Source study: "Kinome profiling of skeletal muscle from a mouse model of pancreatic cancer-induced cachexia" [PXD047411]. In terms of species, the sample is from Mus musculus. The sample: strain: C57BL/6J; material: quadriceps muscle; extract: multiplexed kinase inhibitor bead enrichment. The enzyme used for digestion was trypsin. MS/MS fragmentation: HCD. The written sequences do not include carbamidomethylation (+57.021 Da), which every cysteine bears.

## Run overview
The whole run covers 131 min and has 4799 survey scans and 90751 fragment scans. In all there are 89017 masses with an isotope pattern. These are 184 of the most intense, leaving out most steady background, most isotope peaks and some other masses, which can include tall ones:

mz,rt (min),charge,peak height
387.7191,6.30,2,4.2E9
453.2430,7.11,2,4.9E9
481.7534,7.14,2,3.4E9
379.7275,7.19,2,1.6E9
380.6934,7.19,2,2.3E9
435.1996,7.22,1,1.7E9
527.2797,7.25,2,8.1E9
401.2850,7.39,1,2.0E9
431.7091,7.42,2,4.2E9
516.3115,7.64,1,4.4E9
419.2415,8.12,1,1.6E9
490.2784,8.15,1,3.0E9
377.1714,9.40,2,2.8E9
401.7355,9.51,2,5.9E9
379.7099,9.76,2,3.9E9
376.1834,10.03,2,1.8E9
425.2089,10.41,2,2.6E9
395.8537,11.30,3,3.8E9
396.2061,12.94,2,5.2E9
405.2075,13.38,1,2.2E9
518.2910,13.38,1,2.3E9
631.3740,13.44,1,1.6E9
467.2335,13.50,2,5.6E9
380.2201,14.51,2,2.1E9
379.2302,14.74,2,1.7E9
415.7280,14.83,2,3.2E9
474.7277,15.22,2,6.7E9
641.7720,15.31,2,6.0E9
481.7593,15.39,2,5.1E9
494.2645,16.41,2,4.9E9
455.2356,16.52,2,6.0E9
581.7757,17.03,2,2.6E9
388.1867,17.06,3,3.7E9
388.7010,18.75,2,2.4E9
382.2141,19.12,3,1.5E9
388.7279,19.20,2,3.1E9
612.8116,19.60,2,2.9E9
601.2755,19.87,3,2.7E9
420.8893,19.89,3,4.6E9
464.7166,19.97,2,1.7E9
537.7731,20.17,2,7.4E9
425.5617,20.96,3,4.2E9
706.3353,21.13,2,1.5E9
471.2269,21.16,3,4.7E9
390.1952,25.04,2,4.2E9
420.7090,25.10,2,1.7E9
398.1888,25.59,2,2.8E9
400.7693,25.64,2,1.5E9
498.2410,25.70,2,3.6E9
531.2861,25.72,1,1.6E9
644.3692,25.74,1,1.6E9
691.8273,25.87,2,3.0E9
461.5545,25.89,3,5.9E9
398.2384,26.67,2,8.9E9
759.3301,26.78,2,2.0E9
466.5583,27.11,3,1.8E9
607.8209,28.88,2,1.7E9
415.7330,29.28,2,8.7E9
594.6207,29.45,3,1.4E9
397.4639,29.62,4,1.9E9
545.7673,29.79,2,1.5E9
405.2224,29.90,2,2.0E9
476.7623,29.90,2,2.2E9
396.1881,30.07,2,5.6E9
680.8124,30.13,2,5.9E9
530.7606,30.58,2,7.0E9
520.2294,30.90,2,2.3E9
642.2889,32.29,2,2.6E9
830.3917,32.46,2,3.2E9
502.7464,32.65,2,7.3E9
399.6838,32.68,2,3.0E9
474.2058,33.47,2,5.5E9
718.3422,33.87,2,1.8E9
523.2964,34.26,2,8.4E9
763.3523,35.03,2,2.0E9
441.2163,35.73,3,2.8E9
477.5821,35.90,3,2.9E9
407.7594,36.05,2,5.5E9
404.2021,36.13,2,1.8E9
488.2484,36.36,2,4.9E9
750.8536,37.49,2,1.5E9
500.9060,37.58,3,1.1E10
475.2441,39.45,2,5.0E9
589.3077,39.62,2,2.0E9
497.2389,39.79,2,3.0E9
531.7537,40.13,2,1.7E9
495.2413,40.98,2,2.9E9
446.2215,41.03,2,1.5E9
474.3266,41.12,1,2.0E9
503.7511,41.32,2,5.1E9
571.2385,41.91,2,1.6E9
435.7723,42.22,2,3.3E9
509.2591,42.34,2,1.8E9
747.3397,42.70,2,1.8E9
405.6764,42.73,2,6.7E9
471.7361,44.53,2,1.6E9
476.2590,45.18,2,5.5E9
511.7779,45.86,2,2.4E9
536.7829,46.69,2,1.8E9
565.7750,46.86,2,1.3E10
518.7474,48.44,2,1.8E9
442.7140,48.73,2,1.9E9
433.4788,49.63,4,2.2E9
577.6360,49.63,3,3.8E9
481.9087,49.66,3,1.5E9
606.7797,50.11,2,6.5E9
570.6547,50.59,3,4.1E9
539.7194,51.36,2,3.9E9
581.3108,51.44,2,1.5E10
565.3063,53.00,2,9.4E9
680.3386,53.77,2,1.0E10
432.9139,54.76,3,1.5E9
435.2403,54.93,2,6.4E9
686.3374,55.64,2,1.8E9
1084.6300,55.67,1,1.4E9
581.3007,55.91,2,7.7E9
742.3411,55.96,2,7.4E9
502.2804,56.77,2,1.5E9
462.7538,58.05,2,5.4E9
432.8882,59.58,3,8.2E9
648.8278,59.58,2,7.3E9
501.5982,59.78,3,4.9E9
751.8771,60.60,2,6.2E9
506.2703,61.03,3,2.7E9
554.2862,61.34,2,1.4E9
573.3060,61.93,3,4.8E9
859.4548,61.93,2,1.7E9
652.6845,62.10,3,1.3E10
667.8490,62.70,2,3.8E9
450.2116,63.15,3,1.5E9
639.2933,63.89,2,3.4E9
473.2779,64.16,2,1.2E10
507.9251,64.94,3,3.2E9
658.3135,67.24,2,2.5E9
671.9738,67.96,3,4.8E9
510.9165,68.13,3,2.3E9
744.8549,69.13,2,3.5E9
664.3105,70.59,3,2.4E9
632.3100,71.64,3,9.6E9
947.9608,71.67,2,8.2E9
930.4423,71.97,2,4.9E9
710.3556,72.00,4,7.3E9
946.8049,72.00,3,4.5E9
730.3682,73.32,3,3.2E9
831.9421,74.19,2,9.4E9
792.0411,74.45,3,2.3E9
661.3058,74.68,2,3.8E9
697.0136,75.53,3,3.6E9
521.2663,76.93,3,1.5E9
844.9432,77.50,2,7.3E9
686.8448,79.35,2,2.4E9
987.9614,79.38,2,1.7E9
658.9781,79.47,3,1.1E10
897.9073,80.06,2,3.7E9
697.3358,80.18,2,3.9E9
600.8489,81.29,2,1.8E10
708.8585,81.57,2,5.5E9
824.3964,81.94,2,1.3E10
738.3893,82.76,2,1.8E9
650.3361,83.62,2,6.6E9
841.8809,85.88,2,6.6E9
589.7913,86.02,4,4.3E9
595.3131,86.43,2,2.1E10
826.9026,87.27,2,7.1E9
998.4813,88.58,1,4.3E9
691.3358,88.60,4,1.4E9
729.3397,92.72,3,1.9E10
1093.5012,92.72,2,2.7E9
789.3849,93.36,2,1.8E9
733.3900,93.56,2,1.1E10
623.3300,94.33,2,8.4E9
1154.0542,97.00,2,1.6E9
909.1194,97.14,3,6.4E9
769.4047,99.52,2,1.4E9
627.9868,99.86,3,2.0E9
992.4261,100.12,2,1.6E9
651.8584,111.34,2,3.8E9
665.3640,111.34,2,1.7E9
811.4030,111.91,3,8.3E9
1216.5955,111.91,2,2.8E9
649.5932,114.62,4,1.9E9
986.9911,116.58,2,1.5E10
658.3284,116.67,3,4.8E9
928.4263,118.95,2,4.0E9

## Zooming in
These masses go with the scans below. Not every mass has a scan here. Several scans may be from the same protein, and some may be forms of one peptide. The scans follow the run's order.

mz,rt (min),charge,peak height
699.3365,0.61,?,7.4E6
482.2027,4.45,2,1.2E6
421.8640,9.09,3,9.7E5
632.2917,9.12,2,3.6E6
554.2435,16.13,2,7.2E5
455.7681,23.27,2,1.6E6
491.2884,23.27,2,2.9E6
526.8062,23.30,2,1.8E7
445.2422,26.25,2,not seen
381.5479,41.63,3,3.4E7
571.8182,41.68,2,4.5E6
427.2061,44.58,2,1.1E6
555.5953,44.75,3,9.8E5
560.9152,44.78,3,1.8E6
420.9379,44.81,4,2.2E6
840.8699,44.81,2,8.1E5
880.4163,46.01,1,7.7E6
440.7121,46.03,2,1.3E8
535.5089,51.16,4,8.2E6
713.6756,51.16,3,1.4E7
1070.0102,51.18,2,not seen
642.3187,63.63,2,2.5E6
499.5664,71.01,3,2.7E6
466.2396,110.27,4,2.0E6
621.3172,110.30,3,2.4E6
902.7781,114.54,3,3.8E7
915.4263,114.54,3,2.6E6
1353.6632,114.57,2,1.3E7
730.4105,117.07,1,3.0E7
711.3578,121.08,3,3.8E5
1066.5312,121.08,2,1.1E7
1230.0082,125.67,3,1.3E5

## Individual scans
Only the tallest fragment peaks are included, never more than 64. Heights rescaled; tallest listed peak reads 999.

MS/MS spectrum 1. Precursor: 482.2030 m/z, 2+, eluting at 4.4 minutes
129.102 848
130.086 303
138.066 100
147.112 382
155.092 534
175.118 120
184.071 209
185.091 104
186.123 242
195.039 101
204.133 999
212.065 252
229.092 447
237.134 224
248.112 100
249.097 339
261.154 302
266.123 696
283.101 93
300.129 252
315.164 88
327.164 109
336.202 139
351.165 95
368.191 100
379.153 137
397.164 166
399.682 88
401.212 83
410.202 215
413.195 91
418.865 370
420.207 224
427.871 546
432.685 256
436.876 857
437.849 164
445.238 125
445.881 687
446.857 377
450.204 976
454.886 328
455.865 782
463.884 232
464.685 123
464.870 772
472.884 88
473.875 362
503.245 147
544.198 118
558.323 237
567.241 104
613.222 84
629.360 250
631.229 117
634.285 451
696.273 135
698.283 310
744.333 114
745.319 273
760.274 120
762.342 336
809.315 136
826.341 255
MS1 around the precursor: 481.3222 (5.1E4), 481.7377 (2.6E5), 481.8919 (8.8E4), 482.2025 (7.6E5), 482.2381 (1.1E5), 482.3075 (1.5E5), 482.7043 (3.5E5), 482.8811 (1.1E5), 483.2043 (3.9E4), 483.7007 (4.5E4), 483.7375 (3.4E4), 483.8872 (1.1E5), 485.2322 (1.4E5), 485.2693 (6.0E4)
Matched peaks: 129.102: y1-H2O; 130.086: y1-NH3; 147.112: y1; 186.123: y2-H2O; 204.133: y2; 248.112: b2-H2O; 249.097: b2-NH3; 266.123: b2; 315.164: y3-H2O; 379.153: b3-H2O; 397.164: b3; 420.207: y4; 450.204: parent-CH4SO²⁺; 503.245: y5-CH4SO; 544.198: b4; 567.241: y5; 613.222: b5-H2O; 631.229: b5; 634.285: y6-CH4SO; 696.273: b6-CH4SO; 698.283: y6; 760.274: b6; 762.342: y7-CH4SO; 809.315: y7-NH3; 826.341: y7
Rank 1: HQMM[+15.9949]SEGK
Confidence: high, 95%
Source protein: Titin (Ttn, A2ASS6)

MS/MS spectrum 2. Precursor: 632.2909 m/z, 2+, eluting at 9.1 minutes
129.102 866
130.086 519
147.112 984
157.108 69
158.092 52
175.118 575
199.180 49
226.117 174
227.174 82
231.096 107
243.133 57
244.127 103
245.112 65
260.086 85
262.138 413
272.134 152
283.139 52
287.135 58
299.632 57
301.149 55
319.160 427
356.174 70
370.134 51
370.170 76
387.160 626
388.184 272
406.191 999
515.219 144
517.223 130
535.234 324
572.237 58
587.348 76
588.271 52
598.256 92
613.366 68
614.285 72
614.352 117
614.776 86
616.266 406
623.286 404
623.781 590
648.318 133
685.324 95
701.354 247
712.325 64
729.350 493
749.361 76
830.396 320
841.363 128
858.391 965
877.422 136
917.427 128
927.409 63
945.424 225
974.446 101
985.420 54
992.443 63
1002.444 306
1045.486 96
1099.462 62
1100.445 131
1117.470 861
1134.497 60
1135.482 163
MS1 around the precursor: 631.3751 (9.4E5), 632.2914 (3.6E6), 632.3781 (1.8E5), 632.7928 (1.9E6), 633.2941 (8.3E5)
Matched peaks: 129.102: y1-H2O; 130.086: y1-NH3; 147.112: y1; 243.133: int LE; 244.127: y2-H2O; 245.112: y2-NH3; 260.086: int SGD; 262.138: y2; 272.134: b2; 299.632: b5-H2O²⁺; 301.149: y3-H2O; 319.160: y3; 356.174: b6-H2O²⁺; 370.134: b3-NH3; 387.160: b3; 388.184: y4-H2O; 406.191: y4; 515.219: b4; 517.223: y5-H2O; 535.234: y5; 588.271: a5; 598.256: b5-H2O; 616.266: b5; 623.286: parent-H2O²⁺; 623.781: parent-NH3²⁺; 648.318: y6; 701.354: a6; 712.325: b6-NH3; 729.350: b6; 749.361: y7; 830.396: a7; 841.363: b7-NH3; 858.391: b7; 877.422: y8; 917.427: a8; 927.409: b8-H2O; 945.424: b8; 974.446: y9-H2O; 985.420: b9-NH3; 992.443: y9; 1002.444: b9; 1099.462: b10-H2O; 1100.445: b10-NH3; 1117.470: b10
Rank 1: RDDQTLESGDK
Confidence: very high, 99%
Source protein: Titin (Ttn, A2ASS6)

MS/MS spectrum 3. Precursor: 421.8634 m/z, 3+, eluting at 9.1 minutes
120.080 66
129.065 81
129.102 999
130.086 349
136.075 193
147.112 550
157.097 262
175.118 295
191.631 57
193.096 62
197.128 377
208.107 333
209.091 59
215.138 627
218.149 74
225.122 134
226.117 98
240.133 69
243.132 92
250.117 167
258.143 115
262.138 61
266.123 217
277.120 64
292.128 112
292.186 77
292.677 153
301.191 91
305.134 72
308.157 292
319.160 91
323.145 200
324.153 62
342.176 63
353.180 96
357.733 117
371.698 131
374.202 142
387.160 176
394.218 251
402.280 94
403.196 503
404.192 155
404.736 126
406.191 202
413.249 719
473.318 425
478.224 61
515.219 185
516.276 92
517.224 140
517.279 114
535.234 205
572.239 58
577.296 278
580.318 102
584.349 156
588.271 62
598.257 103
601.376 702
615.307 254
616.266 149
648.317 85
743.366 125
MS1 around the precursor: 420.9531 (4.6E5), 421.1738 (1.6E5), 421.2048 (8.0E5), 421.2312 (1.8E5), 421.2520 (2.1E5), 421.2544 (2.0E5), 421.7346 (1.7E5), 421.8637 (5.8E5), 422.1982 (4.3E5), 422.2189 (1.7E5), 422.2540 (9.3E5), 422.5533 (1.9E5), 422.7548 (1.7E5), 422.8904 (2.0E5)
The same neutral mass as scan 2, in a different charge state and at about the same time. Recurring here: that scan's b4, b5, y1, y2, y3, y4, y5 and y6.
Matched peaks: 129.102: y1-H2O; 130.086: y1-NH3; 147.112: y1; 262.138: y2; 319.160: y3; 387.160: b3; 406.191: y4; 515.219: b4; 517.224: y5-H2O; 535.234: y5; 588.271: a5; 598.257: b5-H2O; 616.266: b5; 648.317: y6
Rank 1: RDDQTLESGDK
Confidence: very high, 99%
Source protein: Titin (Ttn, A2ASS6)

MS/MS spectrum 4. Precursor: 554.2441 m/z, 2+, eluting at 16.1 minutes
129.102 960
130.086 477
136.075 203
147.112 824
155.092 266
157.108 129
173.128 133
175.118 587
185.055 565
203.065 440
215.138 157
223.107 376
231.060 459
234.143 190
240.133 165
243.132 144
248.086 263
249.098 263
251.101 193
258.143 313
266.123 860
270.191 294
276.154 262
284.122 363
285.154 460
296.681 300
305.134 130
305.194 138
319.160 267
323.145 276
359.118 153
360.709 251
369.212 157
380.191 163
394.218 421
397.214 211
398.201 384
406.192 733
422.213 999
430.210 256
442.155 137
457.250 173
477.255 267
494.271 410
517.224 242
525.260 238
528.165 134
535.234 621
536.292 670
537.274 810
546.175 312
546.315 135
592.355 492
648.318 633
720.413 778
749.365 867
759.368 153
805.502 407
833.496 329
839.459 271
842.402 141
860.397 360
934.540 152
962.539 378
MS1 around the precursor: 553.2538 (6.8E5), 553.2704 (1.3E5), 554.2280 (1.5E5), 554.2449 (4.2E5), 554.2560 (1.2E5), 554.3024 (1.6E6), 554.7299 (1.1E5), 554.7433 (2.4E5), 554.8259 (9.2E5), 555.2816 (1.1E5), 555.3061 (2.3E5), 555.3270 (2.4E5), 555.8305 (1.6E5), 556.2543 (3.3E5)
Against scan 2, this peptide measures about 156.09 Da lighter. Recurring here: that scan's y1, y3, y4, y5, y6 and y7. Shifted by that mass: scan 2's b3 to 231.060 (b2 here), b4 to 359.118 (b3 here).
Matched peaks: 129.102: y1-H2O; 130.086: y1-NH3; 147.112: y1; 203.065: a2; 231.060: b2; 319.160: y3; 359.118: b3; 406.192: y4; 430.210: y8-H2O²⁺; 442.155: b4-H2O; 517.224: y5-H2O; 535.234: y5; 648.318: y6; 749.365: y7; 860.397: y8-NH3
Rank 1: DDQTLESGDK
Confidence: very high, 99%
Source protein: Titin (Ttn, A2ASS6)
Looks chimeric with: RLPPQQIEK (2+, m/z 554.82): 270.191: b2; 276.154: y2; 592.355: b5; 720.413: b6; 833.496: b7; 839.459: y7; 962.539: b8

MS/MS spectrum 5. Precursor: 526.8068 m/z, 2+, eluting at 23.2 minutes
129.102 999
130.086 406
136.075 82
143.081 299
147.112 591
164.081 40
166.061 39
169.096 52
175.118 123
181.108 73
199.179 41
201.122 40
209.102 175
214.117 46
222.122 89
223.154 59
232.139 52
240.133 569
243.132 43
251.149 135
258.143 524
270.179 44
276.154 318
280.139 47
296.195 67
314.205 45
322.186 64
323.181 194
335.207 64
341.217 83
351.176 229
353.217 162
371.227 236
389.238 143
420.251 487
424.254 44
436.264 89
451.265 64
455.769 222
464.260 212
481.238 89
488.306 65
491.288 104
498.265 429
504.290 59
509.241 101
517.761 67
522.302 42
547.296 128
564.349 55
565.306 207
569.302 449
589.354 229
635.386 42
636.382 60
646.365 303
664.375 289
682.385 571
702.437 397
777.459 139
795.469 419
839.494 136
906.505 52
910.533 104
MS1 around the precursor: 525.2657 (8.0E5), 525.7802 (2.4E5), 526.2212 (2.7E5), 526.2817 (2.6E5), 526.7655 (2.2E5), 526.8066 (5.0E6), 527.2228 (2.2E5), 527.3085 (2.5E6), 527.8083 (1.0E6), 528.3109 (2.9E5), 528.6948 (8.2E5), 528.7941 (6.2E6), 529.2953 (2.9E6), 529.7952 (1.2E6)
Matched peaks: 129.102: y1-H2O; 130.086: y1-NH3; 143.081: b2; 147.112: y1; 181.108: int AH-CO; 201.122: int TV; 209.102: int AH; 214.117: b3; 223.154: int HL-CO; 243.132: int IE; 251.149: int HL; 258.143: y2-H2O; 276.154: y2; 280.139: int AAH; 296.195: int LTV-H2O; 314.205: int LTV; 322.186: int AHL; 323.181: a4; 351.176: b4; 371.227: y3-H2O; 389.238: y3; 420.251: y7²⁺; 436.264: a5; 451.265: int HLTV; 455.769: y8²⁺; 464.260: b5; 488.306: y4; 491.288: y9²⁺; 547.296: b6-H2O; 565.306: b6; 589.354: y5; 636.382: a7; 646.365: b7-H2O; 664.375: b7; 702.437: y6; 777.459: b8; 839.494: y7; 906.505: b9; 910.533: y8
Rank 1: AAAHLTVIEK
Confidence: very high, 99%
Source protein: Titin (Ttn, A2ASS6)

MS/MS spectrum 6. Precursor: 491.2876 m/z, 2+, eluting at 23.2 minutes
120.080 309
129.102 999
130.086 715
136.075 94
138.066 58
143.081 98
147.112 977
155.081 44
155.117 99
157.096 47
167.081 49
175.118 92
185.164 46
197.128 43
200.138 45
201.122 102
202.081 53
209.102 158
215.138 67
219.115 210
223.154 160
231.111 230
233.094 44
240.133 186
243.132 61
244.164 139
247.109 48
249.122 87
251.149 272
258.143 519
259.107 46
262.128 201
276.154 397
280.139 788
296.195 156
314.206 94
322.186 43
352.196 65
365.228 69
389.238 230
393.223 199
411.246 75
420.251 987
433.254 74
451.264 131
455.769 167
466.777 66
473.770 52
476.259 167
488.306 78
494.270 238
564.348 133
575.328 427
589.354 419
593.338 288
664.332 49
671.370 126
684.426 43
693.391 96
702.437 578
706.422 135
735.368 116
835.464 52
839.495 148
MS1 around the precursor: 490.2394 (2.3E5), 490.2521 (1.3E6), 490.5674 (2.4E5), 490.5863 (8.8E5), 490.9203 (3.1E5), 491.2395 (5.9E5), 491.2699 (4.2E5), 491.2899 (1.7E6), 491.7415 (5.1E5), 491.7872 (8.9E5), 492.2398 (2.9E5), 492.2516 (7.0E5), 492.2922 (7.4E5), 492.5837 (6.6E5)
Relative to scan 5, the neutral mass is about 71.04 Da lighter. The two peak together, so the shorter may have broken off the longer in the ion source. Recurring here: that scan's y2, y3, y4, y5, y6, y7, y7²⁺ and y8²⁺. Shifted by that mass: scan 5's b4 to 280.139 (b3 here), b5 to 393.223 (b4 here), b6 to 494.270 (b5 here), b7 to 593.338 (b6 here), b8 to 706.422 (b7 here).
Matched peaks: 129.102: y1-H2O; 130.086: y1-NH3; 143.081: b2; 147.112: y1; 197.128: int LT-H2O; 201.122: int TV; 209.102: int AH; 215.138: int LT; 223.154: int HL-CO; 243.132: int IE; 251.149: int HL; 258.143: y2-H2O; 262.128: b3-H2O; 276.154: y2; 280.139: b3; 296.195: int LTV-H2O; 314.206: int LTV; 322.186: int AHL; 352.196: int HLT; 365.228: a4; 389.238: y3; 393.223: b4; 411.246: y7-H2O²⁺; 420.251: y7²⁺; 451.264: int HLTV; 455.769: y8²⁺; 476.259: b5-H2O; 488.306: y4; 494.270: b5; 575.328: b6-H2O; 589.354: y5; 593.338: b6; 684.426: y6-H2O; 702.437: y6; 706.422: b7; 835.464: b8; 839.495: y7
Rank 1: AAHLTVIEK
Confidence: very high, 99%
Source protein: Titin (Ttn, A2ASS6)

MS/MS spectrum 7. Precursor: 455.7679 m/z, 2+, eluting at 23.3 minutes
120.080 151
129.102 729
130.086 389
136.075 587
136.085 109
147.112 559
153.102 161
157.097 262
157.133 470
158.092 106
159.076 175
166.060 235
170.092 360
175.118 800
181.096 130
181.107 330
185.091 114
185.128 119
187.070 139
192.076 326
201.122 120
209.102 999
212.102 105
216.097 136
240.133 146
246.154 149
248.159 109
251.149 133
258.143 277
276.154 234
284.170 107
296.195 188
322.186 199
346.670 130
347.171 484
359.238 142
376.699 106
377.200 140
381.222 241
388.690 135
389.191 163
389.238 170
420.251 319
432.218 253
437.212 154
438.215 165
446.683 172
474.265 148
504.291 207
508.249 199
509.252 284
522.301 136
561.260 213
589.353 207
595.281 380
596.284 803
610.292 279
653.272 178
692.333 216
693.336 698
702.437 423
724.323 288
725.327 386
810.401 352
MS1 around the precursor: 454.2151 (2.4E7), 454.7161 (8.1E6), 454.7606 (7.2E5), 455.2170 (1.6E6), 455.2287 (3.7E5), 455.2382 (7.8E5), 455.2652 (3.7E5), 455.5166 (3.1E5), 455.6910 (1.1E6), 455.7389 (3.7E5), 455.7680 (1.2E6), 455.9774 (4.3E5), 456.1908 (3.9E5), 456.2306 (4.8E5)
Compared with scan 6, this peptide measures about 71.04 Da lighter. The two peak together, so the shorter may have broken off the longer in the ion source. Shared peaks include that scan's y1, y2, y3, y5, y6 and y7²⁺. Shifted by that mass: scan 6's b3 to 209.102 (b2 here), b4 to 322.186 (b3 here), b6 to 522.301 (b5 here).
Matched peaks: 129.102: y1-H2O; 130.086: y1-NH3; 147.112: y1; 181.107: a2; 209.102: b2; 258.143: y2-H2O; 276.154: y2; 322.186: b3; 389.238: y3; 420.251: y7²⁺; 504.291: b5-H2O; 522.301: b5; 589.353: y5; 702.437: y6
Rank 1: AHLTVIEK
Confidence: very high, 99%
Source protein: Titin (Ttn, A2ASS6)

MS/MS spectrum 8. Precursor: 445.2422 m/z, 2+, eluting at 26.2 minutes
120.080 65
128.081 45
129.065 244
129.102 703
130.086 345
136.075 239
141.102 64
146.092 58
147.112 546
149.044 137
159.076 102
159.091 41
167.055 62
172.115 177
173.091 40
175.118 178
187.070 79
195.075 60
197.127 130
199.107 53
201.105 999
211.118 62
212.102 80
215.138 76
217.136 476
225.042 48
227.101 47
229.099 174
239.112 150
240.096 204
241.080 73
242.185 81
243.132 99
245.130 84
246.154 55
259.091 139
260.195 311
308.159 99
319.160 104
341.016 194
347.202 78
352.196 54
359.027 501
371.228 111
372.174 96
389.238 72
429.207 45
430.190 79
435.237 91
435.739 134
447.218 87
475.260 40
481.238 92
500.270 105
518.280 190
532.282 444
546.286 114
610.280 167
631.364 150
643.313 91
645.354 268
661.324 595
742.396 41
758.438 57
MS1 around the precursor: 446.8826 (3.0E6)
Matched peaks: 129.102: y1-H2O; 130.086: y1-NH3; 147.112: y1; 217.136: a2; 245.130: b2; 319.160: y3; 429.207: y4-H2O; 430.190: y4-NH3; 447.218: y4; 546.286: y5; 645.354: y6; 758.438: y7
Rank 1: MIVVQGDK
Confidence: very high, 99%
Source protein: Titin (Ttn, A2ASS6)

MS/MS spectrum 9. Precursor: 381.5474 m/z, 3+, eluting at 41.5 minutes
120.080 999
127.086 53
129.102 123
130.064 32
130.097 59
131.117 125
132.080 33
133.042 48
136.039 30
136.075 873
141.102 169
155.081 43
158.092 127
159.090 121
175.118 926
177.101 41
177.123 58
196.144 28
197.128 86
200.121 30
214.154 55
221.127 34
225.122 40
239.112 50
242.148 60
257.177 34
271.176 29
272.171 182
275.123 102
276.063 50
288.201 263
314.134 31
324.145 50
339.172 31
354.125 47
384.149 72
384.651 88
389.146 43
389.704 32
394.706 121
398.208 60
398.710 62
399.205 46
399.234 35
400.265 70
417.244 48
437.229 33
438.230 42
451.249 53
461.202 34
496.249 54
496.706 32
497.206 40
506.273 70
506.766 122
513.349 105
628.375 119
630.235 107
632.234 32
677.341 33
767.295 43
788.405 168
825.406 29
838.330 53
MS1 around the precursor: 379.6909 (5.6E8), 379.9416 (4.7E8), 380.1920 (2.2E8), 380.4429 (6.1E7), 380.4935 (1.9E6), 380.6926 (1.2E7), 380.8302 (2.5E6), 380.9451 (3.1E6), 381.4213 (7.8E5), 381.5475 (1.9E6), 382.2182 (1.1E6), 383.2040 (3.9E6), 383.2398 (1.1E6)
Matched peaks: 133.042: Imm-C(cam); 158.092: y1-NH3; 175.118: y1; 214.154: a2; 225.122: b2-NH3; 242.148: b2; 257.177: y4²⁺; 272.171: y2; 389.146: int ICD; 394.706: y6²⁺; 400.265: y3; 451.249: y7²⁺; 506.273: y8-H2O²⁺; 506.766: y8-NH3²⁺; 513.349: y4; 628.375: y5; 788.405: y6
Rank 1: LQICDIKPR
Confidence: very high, 99%
Source protein: Titin (Ttn, A2ASS6)

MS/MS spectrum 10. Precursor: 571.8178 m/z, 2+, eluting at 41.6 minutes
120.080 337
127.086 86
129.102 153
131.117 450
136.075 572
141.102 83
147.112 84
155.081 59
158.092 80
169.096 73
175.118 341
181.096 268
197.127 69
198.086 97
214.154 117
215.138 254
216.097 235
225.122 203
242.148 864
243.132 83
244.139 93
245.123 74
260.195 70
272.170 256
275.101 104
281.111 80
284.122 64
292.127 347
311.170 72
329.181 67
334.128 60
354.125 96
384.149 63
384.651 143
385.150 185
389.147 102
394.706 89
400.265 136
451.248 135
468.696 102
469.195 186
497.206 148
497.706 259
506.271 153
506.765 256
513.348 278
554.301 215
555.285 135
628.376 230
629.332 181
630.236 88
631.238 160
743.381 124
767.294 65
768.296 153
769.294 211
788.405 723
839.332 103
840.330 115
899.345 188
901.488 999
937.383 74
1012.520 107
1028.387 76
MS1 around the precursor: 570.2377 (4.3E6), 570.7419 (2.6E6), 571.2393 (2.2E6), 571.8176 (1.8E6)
The same neutral mass as scan 9, at another charge and at about the same time. Shared peaks include scan 9's y1, y2, y3, y4, y5, y6, y6²⁺ and y7²⁺.
Matched peaks: 158.092: y1-NH3; 175.118: y1; 214.154: a2; 225.122: b2-NH3; 242.148: b2; 272.170: y2; 389.147: int ICD; 394.706: y6²⁺; 400.265: y3; 451.248: y7²⁺; 506.271: y8-H2O²⁺; 506.765: y8-NH3²⁺; 513.348: y4; 628.376: y5; 788.405: y6; 901.488: y7; 1012.520: y8-NH3
Rank 1: LQICDIKPR
Confidence: very high, 99%
Source protein: Titin (Ttn, A2ASS6)

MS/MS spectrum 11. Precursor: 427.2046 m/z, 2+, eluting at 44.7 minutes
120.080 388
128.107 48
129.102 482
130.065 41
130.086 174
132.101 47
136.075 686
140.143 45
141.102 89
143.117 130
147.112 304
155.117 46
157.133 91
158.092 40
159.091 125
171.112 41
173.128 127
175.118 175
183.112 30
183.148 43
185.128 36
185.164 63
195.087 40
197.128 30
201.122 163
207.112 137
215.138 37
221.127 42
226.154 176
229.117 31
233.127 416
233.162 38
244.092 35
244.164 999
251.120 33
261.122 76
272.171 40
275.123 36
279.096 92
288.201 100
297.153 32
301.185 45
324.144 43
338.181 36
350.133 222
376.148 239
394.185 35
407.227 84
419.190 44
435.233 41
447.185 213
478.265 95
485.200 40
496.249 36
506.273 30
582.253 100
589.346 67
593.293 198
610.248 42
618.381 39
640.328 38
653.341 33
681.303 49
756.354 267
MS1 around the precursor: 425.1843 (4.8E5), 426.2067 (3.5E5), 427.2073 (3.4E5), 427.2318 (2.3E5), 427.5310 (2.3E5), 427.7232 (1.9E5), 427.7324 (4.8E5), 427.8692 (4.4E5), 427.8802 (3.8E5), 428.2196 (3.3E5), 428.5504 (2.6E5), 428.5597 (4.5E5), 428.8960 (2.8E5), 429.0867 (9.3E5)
Matched peaks: 129.102: y1-H2O; 130.086: y1-NH3; 136.075: Imm-Y; 147.112: y1; 226.154: y2-H2O; 233.127: a2; 244.164: y2; 261.122: b2; 279.096: int YD; 350.133: int YDA; 376.148: b3; 407.227: y3; 419.190: a4; 447.185: b4; 478.265: y4; 582.253: a5; 593.293: y5; 610.248: b5; 756.354: y6
Rank 1: PYDAYPK
Confidence: very high, 99%
Source protein: Titin (Ttn, A2ASS6)

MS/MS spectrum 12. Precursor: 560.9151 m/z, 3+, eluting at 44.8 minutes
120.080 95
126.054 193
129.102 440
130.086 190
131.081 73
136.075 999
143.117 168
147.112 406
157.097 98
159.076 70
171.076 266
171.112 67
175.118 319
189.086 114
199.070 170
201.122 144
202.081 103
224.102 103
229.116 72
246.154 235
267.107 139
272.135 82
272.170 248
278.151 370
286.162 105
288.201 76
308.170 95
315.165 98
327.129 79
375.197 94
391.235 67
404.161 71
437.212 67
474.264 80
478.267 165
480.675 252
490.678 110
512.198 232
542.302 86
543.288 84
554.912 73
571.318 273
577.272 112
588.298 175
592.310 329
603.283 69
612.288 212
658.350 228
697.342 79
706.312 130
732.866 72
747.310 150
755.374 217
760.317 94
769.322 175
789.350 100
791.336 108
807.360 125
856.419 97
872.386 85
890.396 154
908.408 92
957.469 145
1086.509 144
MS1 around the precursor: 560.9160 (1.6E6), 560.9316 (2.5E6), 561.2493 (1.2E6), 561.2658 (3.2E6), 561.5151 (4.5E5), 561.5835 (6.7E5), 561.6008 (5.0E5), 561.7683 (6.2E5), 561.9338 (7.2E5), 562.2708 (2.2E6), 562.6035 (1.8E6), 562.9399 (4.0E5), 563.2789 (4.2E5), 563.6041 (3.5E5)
Matched peaks: 129.102: a2; 157.097: b2; 175.118: y1; 246.154: y2; 286.162: y5²⁺; 315.165: b4; 375.197: y3; 474.264: y4; 512.198: y9-H2O²⁺; 554.912: parent-H2O³⁺; 571.318: y5; 658.350: y6; 791.336: y15²⁺; 856.419: y8-H2O
Rank 1: VGTGEPVETDSPVEAR + a calcium ion in place of two protons (+37.947 Da) (site open)
Confidence: high, 90%
Source protein: Titin (Ttn, A2ASS6)

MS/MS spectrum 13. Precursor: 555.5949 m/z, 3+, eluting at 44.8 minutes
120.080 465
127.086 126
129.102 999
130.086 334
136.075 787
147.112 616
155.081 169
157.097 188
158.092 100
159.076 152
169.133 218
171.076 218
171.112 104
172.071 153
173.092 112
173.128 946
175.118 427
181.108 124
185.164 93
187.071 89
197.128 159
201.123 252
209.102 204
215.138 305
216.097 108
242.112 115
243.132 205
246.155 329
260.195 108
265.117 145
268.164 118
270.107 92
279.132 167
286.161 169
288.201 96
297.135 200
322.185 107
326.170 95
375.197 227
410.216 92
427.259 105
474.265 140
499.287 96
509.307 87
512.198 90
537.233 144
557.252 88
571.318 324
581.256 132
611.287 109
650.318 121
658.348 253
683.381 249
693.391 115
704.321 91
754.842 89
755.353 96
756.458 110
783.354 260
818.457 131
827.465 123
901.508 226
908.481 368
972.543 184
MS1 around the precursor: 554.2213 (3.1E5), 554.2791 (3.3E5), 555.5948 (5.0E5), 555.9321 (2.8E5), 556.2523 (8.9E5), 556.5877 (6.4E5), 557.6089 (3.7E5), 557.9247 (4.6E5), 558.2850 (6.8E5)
Against scan 12, the neutral mass is about 15.96 Da lighter. The peaks in common include scan 12's b2, y1, y2, y3, y4, y5, y5²⁺ and y6. Shifted by that mass, divided by the ion's charge: that scan's y15²⁺ to 783.354.
Matched peaks: 129.102: a2; 157.097: b2; 158.092: y1-NH3; 175.118: y1; 216.097: int GTG; 246.155: y2; 286.161: y5²⁺; 326.170: int EPV; 375.197: y3; 474.265: y4; 571.318: y5; 611.287: y11²⁺; 658.348: y6; 704.321: y13²⁺; 754.842: y14²⁺; 783.354: y15²⁺
Rank 1: VGTGEPVETDSPVEAR with a sodium ion in place of a proton (+21.982 Da) (unlocalised)
Confidence: high, 90%
Source protein: Titin (Ttn, A2ASS6)

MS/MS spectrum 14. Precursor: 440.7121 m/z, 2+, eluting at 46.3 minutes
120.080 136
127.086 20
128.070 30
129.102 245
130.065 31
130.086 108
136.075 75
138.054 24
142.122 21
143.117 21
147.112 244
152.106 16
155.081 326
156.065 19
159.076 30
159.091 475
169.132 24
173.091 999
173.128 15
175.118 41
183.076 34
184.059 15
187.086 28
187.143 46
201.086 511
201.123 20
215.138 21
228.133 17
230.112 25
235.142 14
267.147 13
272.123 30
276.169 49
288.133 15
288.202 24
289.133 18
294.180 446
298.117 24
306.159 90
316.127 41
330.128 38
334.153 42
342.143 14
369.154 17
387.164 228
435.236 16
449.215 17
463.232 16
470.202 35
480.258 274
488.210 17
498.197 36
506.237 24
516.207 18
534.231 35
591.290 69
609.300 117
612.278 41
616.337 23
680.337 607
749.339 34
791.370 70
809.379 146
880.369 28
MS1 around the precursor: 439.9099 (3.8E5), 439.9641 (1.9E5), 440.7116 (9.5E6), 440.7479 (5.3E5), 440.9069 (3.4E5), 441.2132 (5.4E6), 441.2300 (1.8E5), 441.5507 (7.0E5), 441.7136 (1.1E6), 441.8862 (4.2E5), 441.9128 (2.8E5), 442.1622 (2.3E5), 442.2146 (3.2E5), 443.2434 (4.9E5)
Matched peaks: 120.080: Imm-F; 129.102: y1-H2O; 130.086: y1-NH3; 147.112: y1; 159.091: Imm-W; 173.091: a2; 183.076: b2-H2O; 201.086: b2; 272.123: b3; 276.169: y2-H2O; 288.133: int EW-CO; 294.180: y2; 298.117: int EW-H2O; 306.159: int WF-CO; 316.127: int EW; 330.128: int EAE; 334.153: int WF; 369.154: int AEW-H2O; 387.164: int AEW; 463.232: y3-NH3; 480.258: y3; 516.207: int EAEW; 534.231: int AEWF; 591.290: y4-H2O; 609.300: y4; 680.337: y5; 791.370: y6-H2O; 809.379: y6
Rank 1: AEAEWFK
Confidence: very high, 99%
Source protein: Titin (Ttn, A2ASS6)

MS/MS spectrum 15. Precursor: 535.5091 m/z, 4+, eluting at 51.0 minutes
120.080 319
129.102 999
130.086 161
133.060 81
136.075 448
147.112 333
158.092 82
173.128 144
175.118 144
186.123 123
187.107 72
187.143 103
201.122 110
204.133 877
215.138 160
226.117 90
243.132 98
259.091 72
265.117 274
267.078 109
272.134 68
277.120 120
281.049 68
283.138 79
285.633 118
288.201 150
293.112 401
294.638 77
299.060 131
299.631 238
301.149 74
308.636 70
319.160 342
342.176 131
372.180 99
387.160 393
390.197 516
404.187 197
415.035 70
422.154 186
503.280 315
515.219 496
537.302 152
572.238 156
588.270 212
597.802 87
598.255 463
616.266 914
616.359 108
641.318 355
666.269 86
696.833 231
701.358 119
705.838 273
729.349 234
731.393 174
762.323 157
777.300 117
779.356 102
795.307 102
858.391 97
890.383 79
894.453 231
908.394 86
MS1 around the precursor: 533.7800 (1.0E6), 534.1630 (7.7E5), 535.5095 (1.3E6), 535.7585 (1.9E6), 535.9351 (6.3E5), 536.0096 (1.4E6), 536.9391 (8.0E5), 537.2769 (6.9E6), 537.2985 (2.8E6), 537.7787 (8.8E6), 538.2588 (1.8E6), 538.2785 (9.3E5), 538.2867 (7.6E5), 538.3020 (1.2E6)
Compared with scan 3, the neutral mass is about 875.44 Da heavier. Recurring here: that scan's b3, b4, b5 and y1.
Matched peaks: 129.102: y1-H2O; 130.086: y1-NH3; 136.075: Imm-Y; 147.112: y1; 186.123: y2-H2O; 187.107: y2-NH3; 187.143: int TL-CO; 204.133: y2; 215.138: int TL; 243.132: int LE; 272.134: b2; 299.631: b5-H2O²⁺; 301.149: y3-H2O; 308.636: b5²⁺; 319.160: y3; 387.160: b3; 390.197: y4; 503.280: y5; 515.219: b4; 588.270: a5; 597.802: y11²⁺; 598.255: b5-H2O; 616.266: b5; 616.359: y6; 641.318: y12²⁺; 696.833: y13-H2O²⁺; 701.358: a6; 705.838: y13²⁺; 729.349: b6; 731.393: y7; 762.323: b13²⁺; 858.391: b7; 894.453: y8
Rank 1: RDDQTLESGDKYDIIADGK
Confidence: very high, 99%
Source protein: Titin (Ttn, A2ASS6)

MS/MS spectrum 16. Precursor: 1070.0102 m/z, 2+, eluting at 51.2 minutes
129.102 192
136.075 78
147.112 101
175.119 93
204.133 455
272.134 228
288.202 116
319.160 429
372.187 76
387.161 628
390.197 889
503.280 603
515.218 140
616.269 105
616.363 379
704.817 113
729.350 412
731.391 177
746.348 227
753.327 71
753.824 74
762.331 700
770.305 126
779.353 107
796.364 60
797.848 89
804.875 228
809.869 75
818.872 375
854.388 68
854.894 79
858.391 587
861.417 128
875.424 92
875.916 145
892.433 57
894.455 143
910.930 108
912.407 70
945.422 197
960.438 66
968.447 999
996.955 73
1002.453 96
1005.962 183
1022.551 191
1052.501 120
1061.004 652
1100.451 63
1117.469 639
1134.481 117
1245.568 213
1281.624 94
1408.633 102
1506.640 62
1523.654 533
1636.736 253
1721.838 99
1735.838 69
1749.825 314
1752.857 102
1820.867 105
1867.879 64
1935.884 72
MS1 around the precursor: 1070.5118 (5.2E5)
Same neutral mass as scan 15, at another charge and at about the same time. Recurring here: scan 15's y1, y2, y3, y4, y5, y6, y7 and y8.
Matched peaks: 129.102: y1-H2O; 136.075: Imm-Y; 147.112: y1; 204.133: y2; 272.134: b2; 319.160: y3; 372.187: y4-H2O; 387.161: b3; 390.197: y4; 503.280: y5; 515.218: b4; 616.269: b5; 616.363: y6; 704.817: b12²⁺; 729.350: b6; 731.391: y7; 753.327: b13-H2O²⁺; 753.824: b13-NH3²⁺; 762.331: b13²⁺; 809.869: b14-H2O²⁺; 818.872: b14²⁺; 858.391: b7; 894.455: y8; 910.930: b16²⁺; 945.422: b8; 968.447: b17²⁺; 996.955: b18²⁺; 1002.453: b9; 1022.551: y9; 1061.004: parent-H2O²⁺; 1100.451: b10-NH3; 1117.469: b10; 1245.568: b11; 1281.624: y12; 1408.633: b12; 1506.640: b13-NH3; 1523.654: b13; 1636.736: b14; 1721.838: a15; 1735.838: y16-NH3; 1749.825: b15; 1752.857: y16; 1820.867: b16; 1867.879: y17; 1935.884: b17
Rank 1: RDDQTLESGDKYDIIADGK
Confidence: very high, 99%
Source protein: Titin (Ttn, A2ASS6)

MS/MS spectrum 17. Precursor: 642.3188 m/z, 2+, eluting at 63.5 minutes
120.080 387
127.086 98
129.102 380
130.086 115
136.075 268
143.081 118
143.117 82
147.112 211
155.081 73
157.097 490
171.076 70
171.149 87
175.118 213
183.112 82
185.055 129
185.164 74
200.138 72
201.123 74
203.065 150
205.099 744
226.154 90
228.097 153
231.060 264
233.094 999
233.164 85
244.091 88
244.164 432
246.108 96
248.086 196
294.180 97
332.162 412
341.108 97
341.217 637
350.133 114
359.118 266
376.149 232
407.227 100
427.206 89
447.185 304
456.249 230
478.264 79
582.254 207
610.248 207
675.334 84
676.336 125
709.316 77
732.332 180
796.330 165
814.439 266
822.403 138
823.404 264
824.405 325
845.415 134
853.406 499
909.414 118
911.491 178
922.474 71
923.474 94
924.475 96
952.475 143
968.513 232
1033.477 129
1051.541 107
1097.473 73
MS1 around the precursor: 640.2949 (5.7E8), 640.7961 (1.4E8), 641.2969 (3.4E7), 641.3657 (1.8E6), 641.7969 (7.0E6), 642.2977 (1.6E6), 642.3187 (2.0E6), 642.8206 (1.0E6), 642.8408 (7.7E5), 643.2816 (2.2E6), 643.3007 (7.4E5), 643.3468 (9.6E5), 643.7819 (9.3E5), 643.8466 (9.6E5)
Against scan 11, the neutral mass is about 430.23 Da heavier. The peaks in common include scan 11's y1, y2, y3 and y4.
Matched peaks: 129.102: y1-H2O; 130.086: y1-NH3; 136.075: Imm-Y; 147.112: y1; 205.099: a2; 226.154: y2-H2O; 233.094: b2; 244.164: y2; 332.162: b3; 350.133: int YDA; 376.149: int PYD; 407.227: y3; 427.206: y7²⁺; 447.185: int PYDA; 478.264: y4; 610.248: int PYDAY; 853.406: y7; 952.475: y8; 1051.541: y9
Rank 1: TMVVPYDAYPK
Confidence: very high, 99%
Source protein: Titin (Ttn, A2ASS6)

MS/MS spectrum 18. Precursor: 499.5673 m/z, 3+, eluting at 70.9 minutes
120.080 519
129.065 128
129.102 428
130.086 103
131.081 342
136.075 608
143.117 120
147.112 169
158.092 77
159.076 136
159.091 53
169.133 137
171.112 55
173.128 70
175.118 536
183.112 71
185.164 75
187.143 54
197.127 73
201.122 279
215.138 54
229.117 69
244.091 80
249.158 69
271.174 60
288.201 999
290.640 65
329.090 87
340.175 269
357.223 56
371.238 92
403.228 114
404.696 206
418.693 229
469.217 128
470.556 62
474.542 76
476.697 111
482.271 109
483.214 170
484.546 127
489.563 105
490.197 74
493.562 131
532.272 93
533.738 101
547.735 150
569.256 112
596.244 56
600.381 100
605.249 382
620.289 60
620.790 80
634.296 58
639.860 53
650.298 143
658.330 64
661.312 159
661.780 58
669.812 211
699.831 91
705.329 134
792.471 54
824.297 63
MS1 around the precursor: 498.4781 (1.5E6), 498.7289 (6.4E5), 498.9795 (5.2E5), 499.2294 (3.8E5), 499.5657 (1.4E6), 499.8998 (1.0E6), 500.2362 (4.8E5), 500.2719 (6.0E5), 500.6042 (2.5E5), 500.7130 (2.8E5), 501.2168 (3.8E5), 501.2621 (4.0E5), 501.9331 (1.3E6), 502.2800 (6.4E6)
Matched peaks: 131.081: a2; 158.092: y1-NH3; 159.076: b2; 175.118: y1; 271.174: y2-NH3; 288.201: y2; 403.228: y3; 470.556: y12³⁺; 493.562: parent-H2O³⁺; 532.272: y4; 634.296: y10²⁺; 661.312: y5; 669.812: y11²⁺; 705.329: y12²⁺
Rank 1: SAANLIVEEEDLR with a calcium ion in place of two protons (+37.947 Da) (unlocalised)
Confidence: high, 90%
Source protein: Titin (Ttn, A2ASS6)

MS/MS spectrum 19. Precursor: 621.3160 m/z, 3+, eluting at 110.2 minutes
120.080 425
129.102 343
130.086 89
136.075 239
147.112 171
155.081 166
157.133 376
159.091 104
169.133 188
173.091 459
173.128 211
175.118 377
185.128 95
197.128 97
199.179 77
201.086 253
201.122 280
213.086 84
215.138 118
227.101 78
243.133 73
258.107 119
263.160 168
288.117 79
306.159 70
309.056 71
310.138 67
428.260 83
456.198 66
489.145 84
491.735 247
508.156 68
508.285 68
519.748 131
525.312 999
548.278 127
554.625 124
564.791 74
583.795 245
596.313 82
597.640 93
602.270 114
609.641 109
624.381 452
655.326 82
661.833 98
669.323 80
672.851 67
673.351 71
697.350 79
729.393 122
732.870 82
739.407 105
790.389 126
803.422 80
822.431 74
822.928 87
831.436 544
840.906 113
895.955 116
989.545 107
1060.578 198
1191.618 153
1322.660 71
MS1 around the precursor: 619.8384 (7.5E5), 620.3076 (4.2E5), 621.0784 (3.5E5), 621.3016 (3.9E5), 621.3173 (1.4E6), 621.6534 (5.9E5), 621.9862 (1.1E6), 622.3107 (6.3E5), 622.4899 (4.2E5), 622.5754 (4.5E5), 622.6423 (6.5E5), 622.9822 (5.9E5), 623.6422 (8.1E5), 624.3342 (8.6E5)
Matched peaks: 120.080: Imm-F; 155.081: int PG; 169.133: int VP-CO; 173.091: a2; 175.118: y1; 197.128: int VP; 201.086: b2; 258.107: b3; 263.160: y5²⁺; 428.260: y4; 508.285: y5-NH3; 525.312: y5; 554.625: y15³⁺; 597.640: y16³⁺; 624.381: y6; 672.851: y12²⁺; 673.351: y12²⁺ iso1; 729.393: y13²⁺; 822.431: y15-H2O²⁺; 822.928: y15-NH3²⁺; 831.436: y15²⁺; 895.955: y16²⁺
Rank 1: AEGFINLQVIDVPGPVR with a calcium ion in place of two protons (+37.947 Da) (unlocalised)
Confidence: high, 90%
Source protein: Titin (Ttn, A2ASS6)

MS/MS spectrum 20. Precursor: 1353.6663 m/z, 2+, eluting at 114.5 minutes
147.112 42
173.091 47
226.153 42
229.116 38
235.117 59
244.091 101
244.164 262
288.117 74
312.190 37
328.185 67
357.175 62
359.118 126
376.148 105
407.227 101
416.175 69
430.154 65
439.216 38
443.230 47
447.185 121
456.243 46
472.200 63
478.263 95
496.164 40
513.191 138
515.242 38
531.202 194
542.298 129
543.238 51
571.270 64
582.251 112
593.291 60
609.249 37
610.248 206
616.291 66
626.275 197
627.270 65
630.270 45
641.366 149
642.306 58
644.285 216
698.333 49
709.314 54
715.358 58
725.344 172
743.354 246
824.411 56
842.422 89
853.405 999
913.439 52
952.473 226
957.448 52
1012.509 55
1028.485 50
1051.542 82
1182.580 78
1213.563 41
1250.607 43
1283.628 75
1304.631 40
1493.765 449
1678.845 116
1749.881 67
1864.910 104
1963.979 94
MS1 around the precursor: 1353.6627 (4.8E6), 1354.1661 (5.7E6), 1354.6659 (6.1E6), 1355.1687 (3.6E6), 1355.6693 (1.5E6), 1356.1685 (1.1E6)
Relative to scan 17, the neutral mass is about 1422.69 Da heavier. Recurring here: scan 17's y1, y2, y3, y4, y7, y8 and y9.
Matched peaks: 147.112: y1; 173.091: b2; 226.153: y2-H2O; 229.116: int DL; 244.091: int DQ; 244.164: y2; 288.117: b3; 312.190: int PLT; 328.185: int DLV; 357.175: int QDL; 359.118: int DQD; 376.148: int PYD; 407.227: y3; 416.175: b4; 430.154: int ADQD; 443.230: int PLTM; 447.185: int PYDA; 456.243: int QDLV; 472.200: int DQDL; 478.263: y4; 513.191: b5-H2O; 531.202: b5; 542.298: int PLTMV; 593.291: y5; 610.248: int PYDAY; 616.291: a6; 626.275: b6-H2O; 641.366: int PLTMVV; 644.285: b6; 715.358: a7; 725.344: b7-H2O; 743.354: b7; 824.411: b8-H2O; 842.422: b8; 853.405: y7; 952.473: y8; 957.448: b9; 1028.485: b10; 1051.542: y9; 1182.580: y10; 1213.563: b12; 1283.628: y11; 1493.765: y13; 1678.845: y15; 1749.881: y16; 1864.910: y17; 1963.979: y18
Rank 1: TADQDLVVDAGQPLTMVVPYDAYPK
Confidence: very high, 99%
Source protein: Titin (Ttn, A2ASS6)

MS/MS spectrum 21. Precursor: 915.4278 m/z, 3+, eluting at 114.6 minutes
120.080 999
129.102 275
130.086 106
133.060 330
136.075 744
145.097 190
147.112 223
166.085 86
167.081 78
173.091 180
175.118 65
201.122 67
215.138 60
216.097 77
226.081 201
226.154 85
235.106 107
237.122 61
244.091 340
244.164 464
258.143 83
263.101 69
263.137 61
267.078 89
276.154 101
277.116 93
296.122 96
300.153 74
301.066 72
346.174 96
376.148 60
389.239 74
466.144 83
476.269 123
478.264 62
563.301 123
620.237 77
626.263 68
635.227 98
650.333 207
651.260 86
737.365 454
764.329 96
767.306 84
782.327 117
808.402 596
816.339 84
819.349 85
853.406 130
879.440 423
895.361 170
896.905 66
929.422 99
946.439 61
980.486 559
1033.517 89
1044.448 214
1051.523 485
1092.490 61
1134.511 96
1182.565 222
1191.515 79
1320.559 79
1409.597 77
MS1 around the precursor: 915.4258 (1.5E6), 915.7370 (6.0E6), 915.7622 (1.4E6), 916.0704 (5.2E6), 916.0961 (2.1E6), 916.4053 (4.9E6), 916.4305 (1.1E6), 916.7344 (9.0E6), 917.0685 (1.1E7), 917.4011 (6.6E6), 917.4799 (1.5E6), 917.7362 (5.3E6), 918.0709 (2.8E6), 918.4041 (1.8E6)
Matched peaks: 129.102: y1-H2O; 130.086: y1-NH3; 136.075: Imm-Y; 145.097: a2; 147.112: y1; 173.091: b2; 226.154: y2-H2O; 244.164: y2; 376.148: int PYD; 478.264: y4; 853.406: y7
Rank 1: TADQDLVVDAGQPLTMVVPYDAYPK with a calcium ion in place of two protons (+37.947 Da); the site is not settled
Confidence: low, 40%
Source protein: Titin (Ttn, A2ASS6), if the peptide is right

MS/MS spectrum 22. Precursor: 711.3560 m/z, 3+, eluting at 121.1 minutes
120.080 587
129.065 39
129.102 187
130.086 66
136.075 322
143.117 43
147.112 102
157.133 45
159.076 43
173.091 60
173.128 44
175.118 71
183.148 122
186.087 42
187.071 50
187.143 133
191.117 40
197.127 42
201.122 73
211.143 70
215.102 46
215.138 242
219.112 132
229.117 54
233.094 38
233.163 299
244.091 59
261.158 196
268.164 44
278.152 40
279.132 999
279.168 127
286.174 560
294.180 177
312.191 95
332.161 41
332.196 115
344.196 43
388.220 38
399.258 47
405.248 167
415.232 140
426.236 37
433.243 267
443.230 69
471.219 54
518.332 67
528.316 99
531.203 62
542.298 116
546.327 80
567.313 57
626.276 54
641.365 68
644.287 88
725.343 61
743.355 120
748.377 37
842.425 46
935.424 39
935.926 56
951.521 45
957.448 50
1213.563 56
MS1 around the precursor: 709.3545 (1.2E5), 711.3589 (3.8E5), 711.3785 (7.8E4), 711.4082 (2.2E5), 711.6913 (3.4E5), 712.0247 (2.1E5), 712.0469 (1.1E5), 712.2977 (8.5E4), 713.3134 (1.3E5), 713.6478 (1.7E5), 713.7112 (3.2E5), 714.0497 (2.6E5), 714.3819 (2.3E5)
Against scan 20, the neutral mass is about 574.27 Da lighter. The peaks in common include scan 20's b2, b5, b6, b7, b8, b9 and b12. Shifted by that mass: scan 20's y7 to 279.132 (y2 here).
Matched peaks: 136.075: Imm-Y; 173.091: b2; 244.091: int DAG; 279.132: y2; 294.180: int PLT-H2O; 312.191: int PLT; 332.161: int TMV; 443.230: int PLTM; 531.203: b5; 542.298: int PLTMV; 626.276: b6-H2O; 641.365: int PLTMVV; 644.287: b6; 725.343: b7-H2O; 743.355: b7; 842.425: b8; 957.448: b9; 1213.563: b12
Rank 1: TADQDLVVDAGQPLTMVVPY
Confidence: high, 90%
Source protein: Titin (Ttn, A2ASS6)

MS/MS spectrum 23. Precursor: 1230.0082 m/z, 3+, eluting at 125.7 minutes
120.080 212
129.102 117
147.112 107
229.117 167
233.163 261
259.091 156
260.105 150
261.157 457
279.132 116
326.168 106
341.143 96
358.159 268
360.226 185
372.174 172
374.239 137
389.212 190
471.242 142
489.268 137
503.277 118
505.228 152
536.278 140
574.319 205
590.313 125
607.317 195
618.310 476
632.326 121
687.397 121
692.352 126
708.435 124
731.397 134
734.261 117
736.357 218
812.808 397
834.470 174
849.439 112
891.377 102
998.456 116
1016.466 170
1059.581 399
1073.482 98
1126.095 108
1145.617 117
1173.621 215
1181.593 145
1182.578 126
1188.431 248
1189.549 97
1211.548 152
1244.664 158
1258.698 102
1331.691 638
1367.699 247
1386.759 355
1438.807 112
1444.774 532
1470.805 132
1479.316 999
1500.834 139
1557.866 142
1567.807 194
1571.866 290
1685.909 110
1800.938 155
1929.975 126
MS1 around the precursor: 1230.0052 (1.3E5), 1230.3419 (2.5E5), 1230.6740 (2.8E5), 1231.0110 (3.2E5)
Matched peaks: 120.080: Imm-F; 129.102: y1-H2O; 147.112: y1; 233.163: a2; 261.157: b2; 326.168: int PVE; 341.143: int PQD; 358.159: int VEE; 360.226: b3; 372.174: int EEI; 374.239: y3; 471.242: int VEEI; 489.268: b4; 503.277: y4; 505.228: int FVEE; 574.319: y5; 590.313: a5; 618.310: b5; 687.397: y6; 708.435: int PVEIIR; 731.397: b6; 834.470: y7; 1386.759: y13; 1438.807: b12; 1470.805: y27-NH3²⁺; 1479.316: y27²⁺; 1557.866: b28²⁺
Rank 1: LFVEEIPVEIIRPPQDILEAPGADVIFLAELNK
Confidence: high, 90%
Source protein: Titin (Ttn, A2ASS6)

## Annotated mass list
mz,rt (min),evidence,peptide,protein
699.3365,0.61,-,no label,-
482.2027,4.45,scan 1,HQMM[+15.9949]SEGK,Ttn
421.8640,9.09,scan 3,RDDQTLESGDK,Ttn
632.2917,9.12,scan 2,RDDQTLESGDK,Ttn
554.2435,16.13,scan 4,DDQTLESGDK,Ttn
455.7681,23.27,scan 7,AHLTVIEK,Ttn
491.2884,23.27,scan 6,AAHLTVIEK,Ttn
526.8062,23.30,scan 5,AAAHLTVIEK,Ttn
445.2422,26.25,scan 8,MIVVQGDK,Ttn
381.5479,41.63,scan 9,LQICDIKPR,Ttn
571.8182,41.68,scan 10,LQICDIKPR,Ttn
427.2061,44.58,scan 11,PYDAYPK,Ttn
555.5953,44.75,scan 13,"VGTGEPVETDSPVEAR plus a sodium ion in place of a proton (+21.982 Da), site not determined",Ttn
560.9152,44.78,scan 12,VGTGEPVETDSPVEAR + a calcium ion in place of two protons (+37.947 Da) (site open),Ttn
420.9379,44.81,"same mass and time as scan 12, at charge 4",VGTGEPVETDSPVEAR with a calcium ion in place of two protons (+37.947 Da); the site is not settled,Ttn
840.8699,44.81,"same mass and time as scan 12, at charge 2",VGTGEPVETDSPVEAR with a calcium ion in place of two protons (+37.947 Da); the site is not settled,Ttn
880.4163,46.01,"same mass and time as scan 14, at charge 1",AEAEWFK,Ttn
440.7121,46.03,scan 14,AEAEWFK,Ttn
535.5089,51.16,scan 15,RDDQTLESGDKYDIIADGK,Ttn
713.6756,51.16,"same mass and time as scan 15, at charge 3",RDDQTLESGDKYDIIADGK,Ttn
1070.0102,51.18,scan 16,RDDQTLESGDKYDIIADGK,Ttn
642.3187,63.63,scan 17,TMVVPYDAYPK,Ttn
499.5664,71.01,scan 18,SAANLIVEEEDLR + a calcium ion in place of two protons (+37.947 Da) (site open),Ttn
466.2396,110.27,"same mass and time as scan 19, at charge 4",AEGFINLQVIDVPGPVR with a calcium ion in place of two protons (+37.947 Da) (unlocalised),Ttn
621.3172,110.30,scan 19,"AEGFINLQVIDVPGPVR, carrying a calcium ion in place of two protons (+37.947 Da) at an undetermined site",Ttn
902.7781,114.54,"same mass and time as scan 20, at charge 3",TADQDLVVDAGQPLTMVVPYDAYPK,Ttn
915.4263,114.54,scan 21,TADQDLVVDAGQPLTMVVPYDAYPK + a calcium ion in place of two protons (+37.947 Da) (site open) (only a guess),"Ttn, if the peptide is right"
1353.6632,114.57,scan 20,TADQDLVVDAGQPLTMVVPYDAYPK,Ttn
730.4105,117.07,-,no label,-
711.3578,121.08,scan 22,TADQDLVVDAGQPLTMVVPY,Ttn
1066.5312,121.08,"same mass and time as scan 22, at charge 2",TADQDLVVDAGQPLTMVVPY,Ttn
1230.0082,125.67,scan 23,LFVEEIPVEIIRPPQDILEAPGADVIFLAELNK,Ttn

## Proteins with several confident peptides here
- Scans 1, 2, 3, 4, 5, 6, 7, 8, 9, 10, 11, 12, 13, 14, 15, 16, 17, 18, 19, 20, 22 and 23: 18 peptides of Titin (Ttn, A2ASS6). These scans cover residues 14375-14393, 14419-14428, 14512-14524, 14694-14726, 14738-14753, 14757-14765, 14793-14824, 14867-14883 and 14959-14974 of its 35213 residues. Scan 21 may belong here too.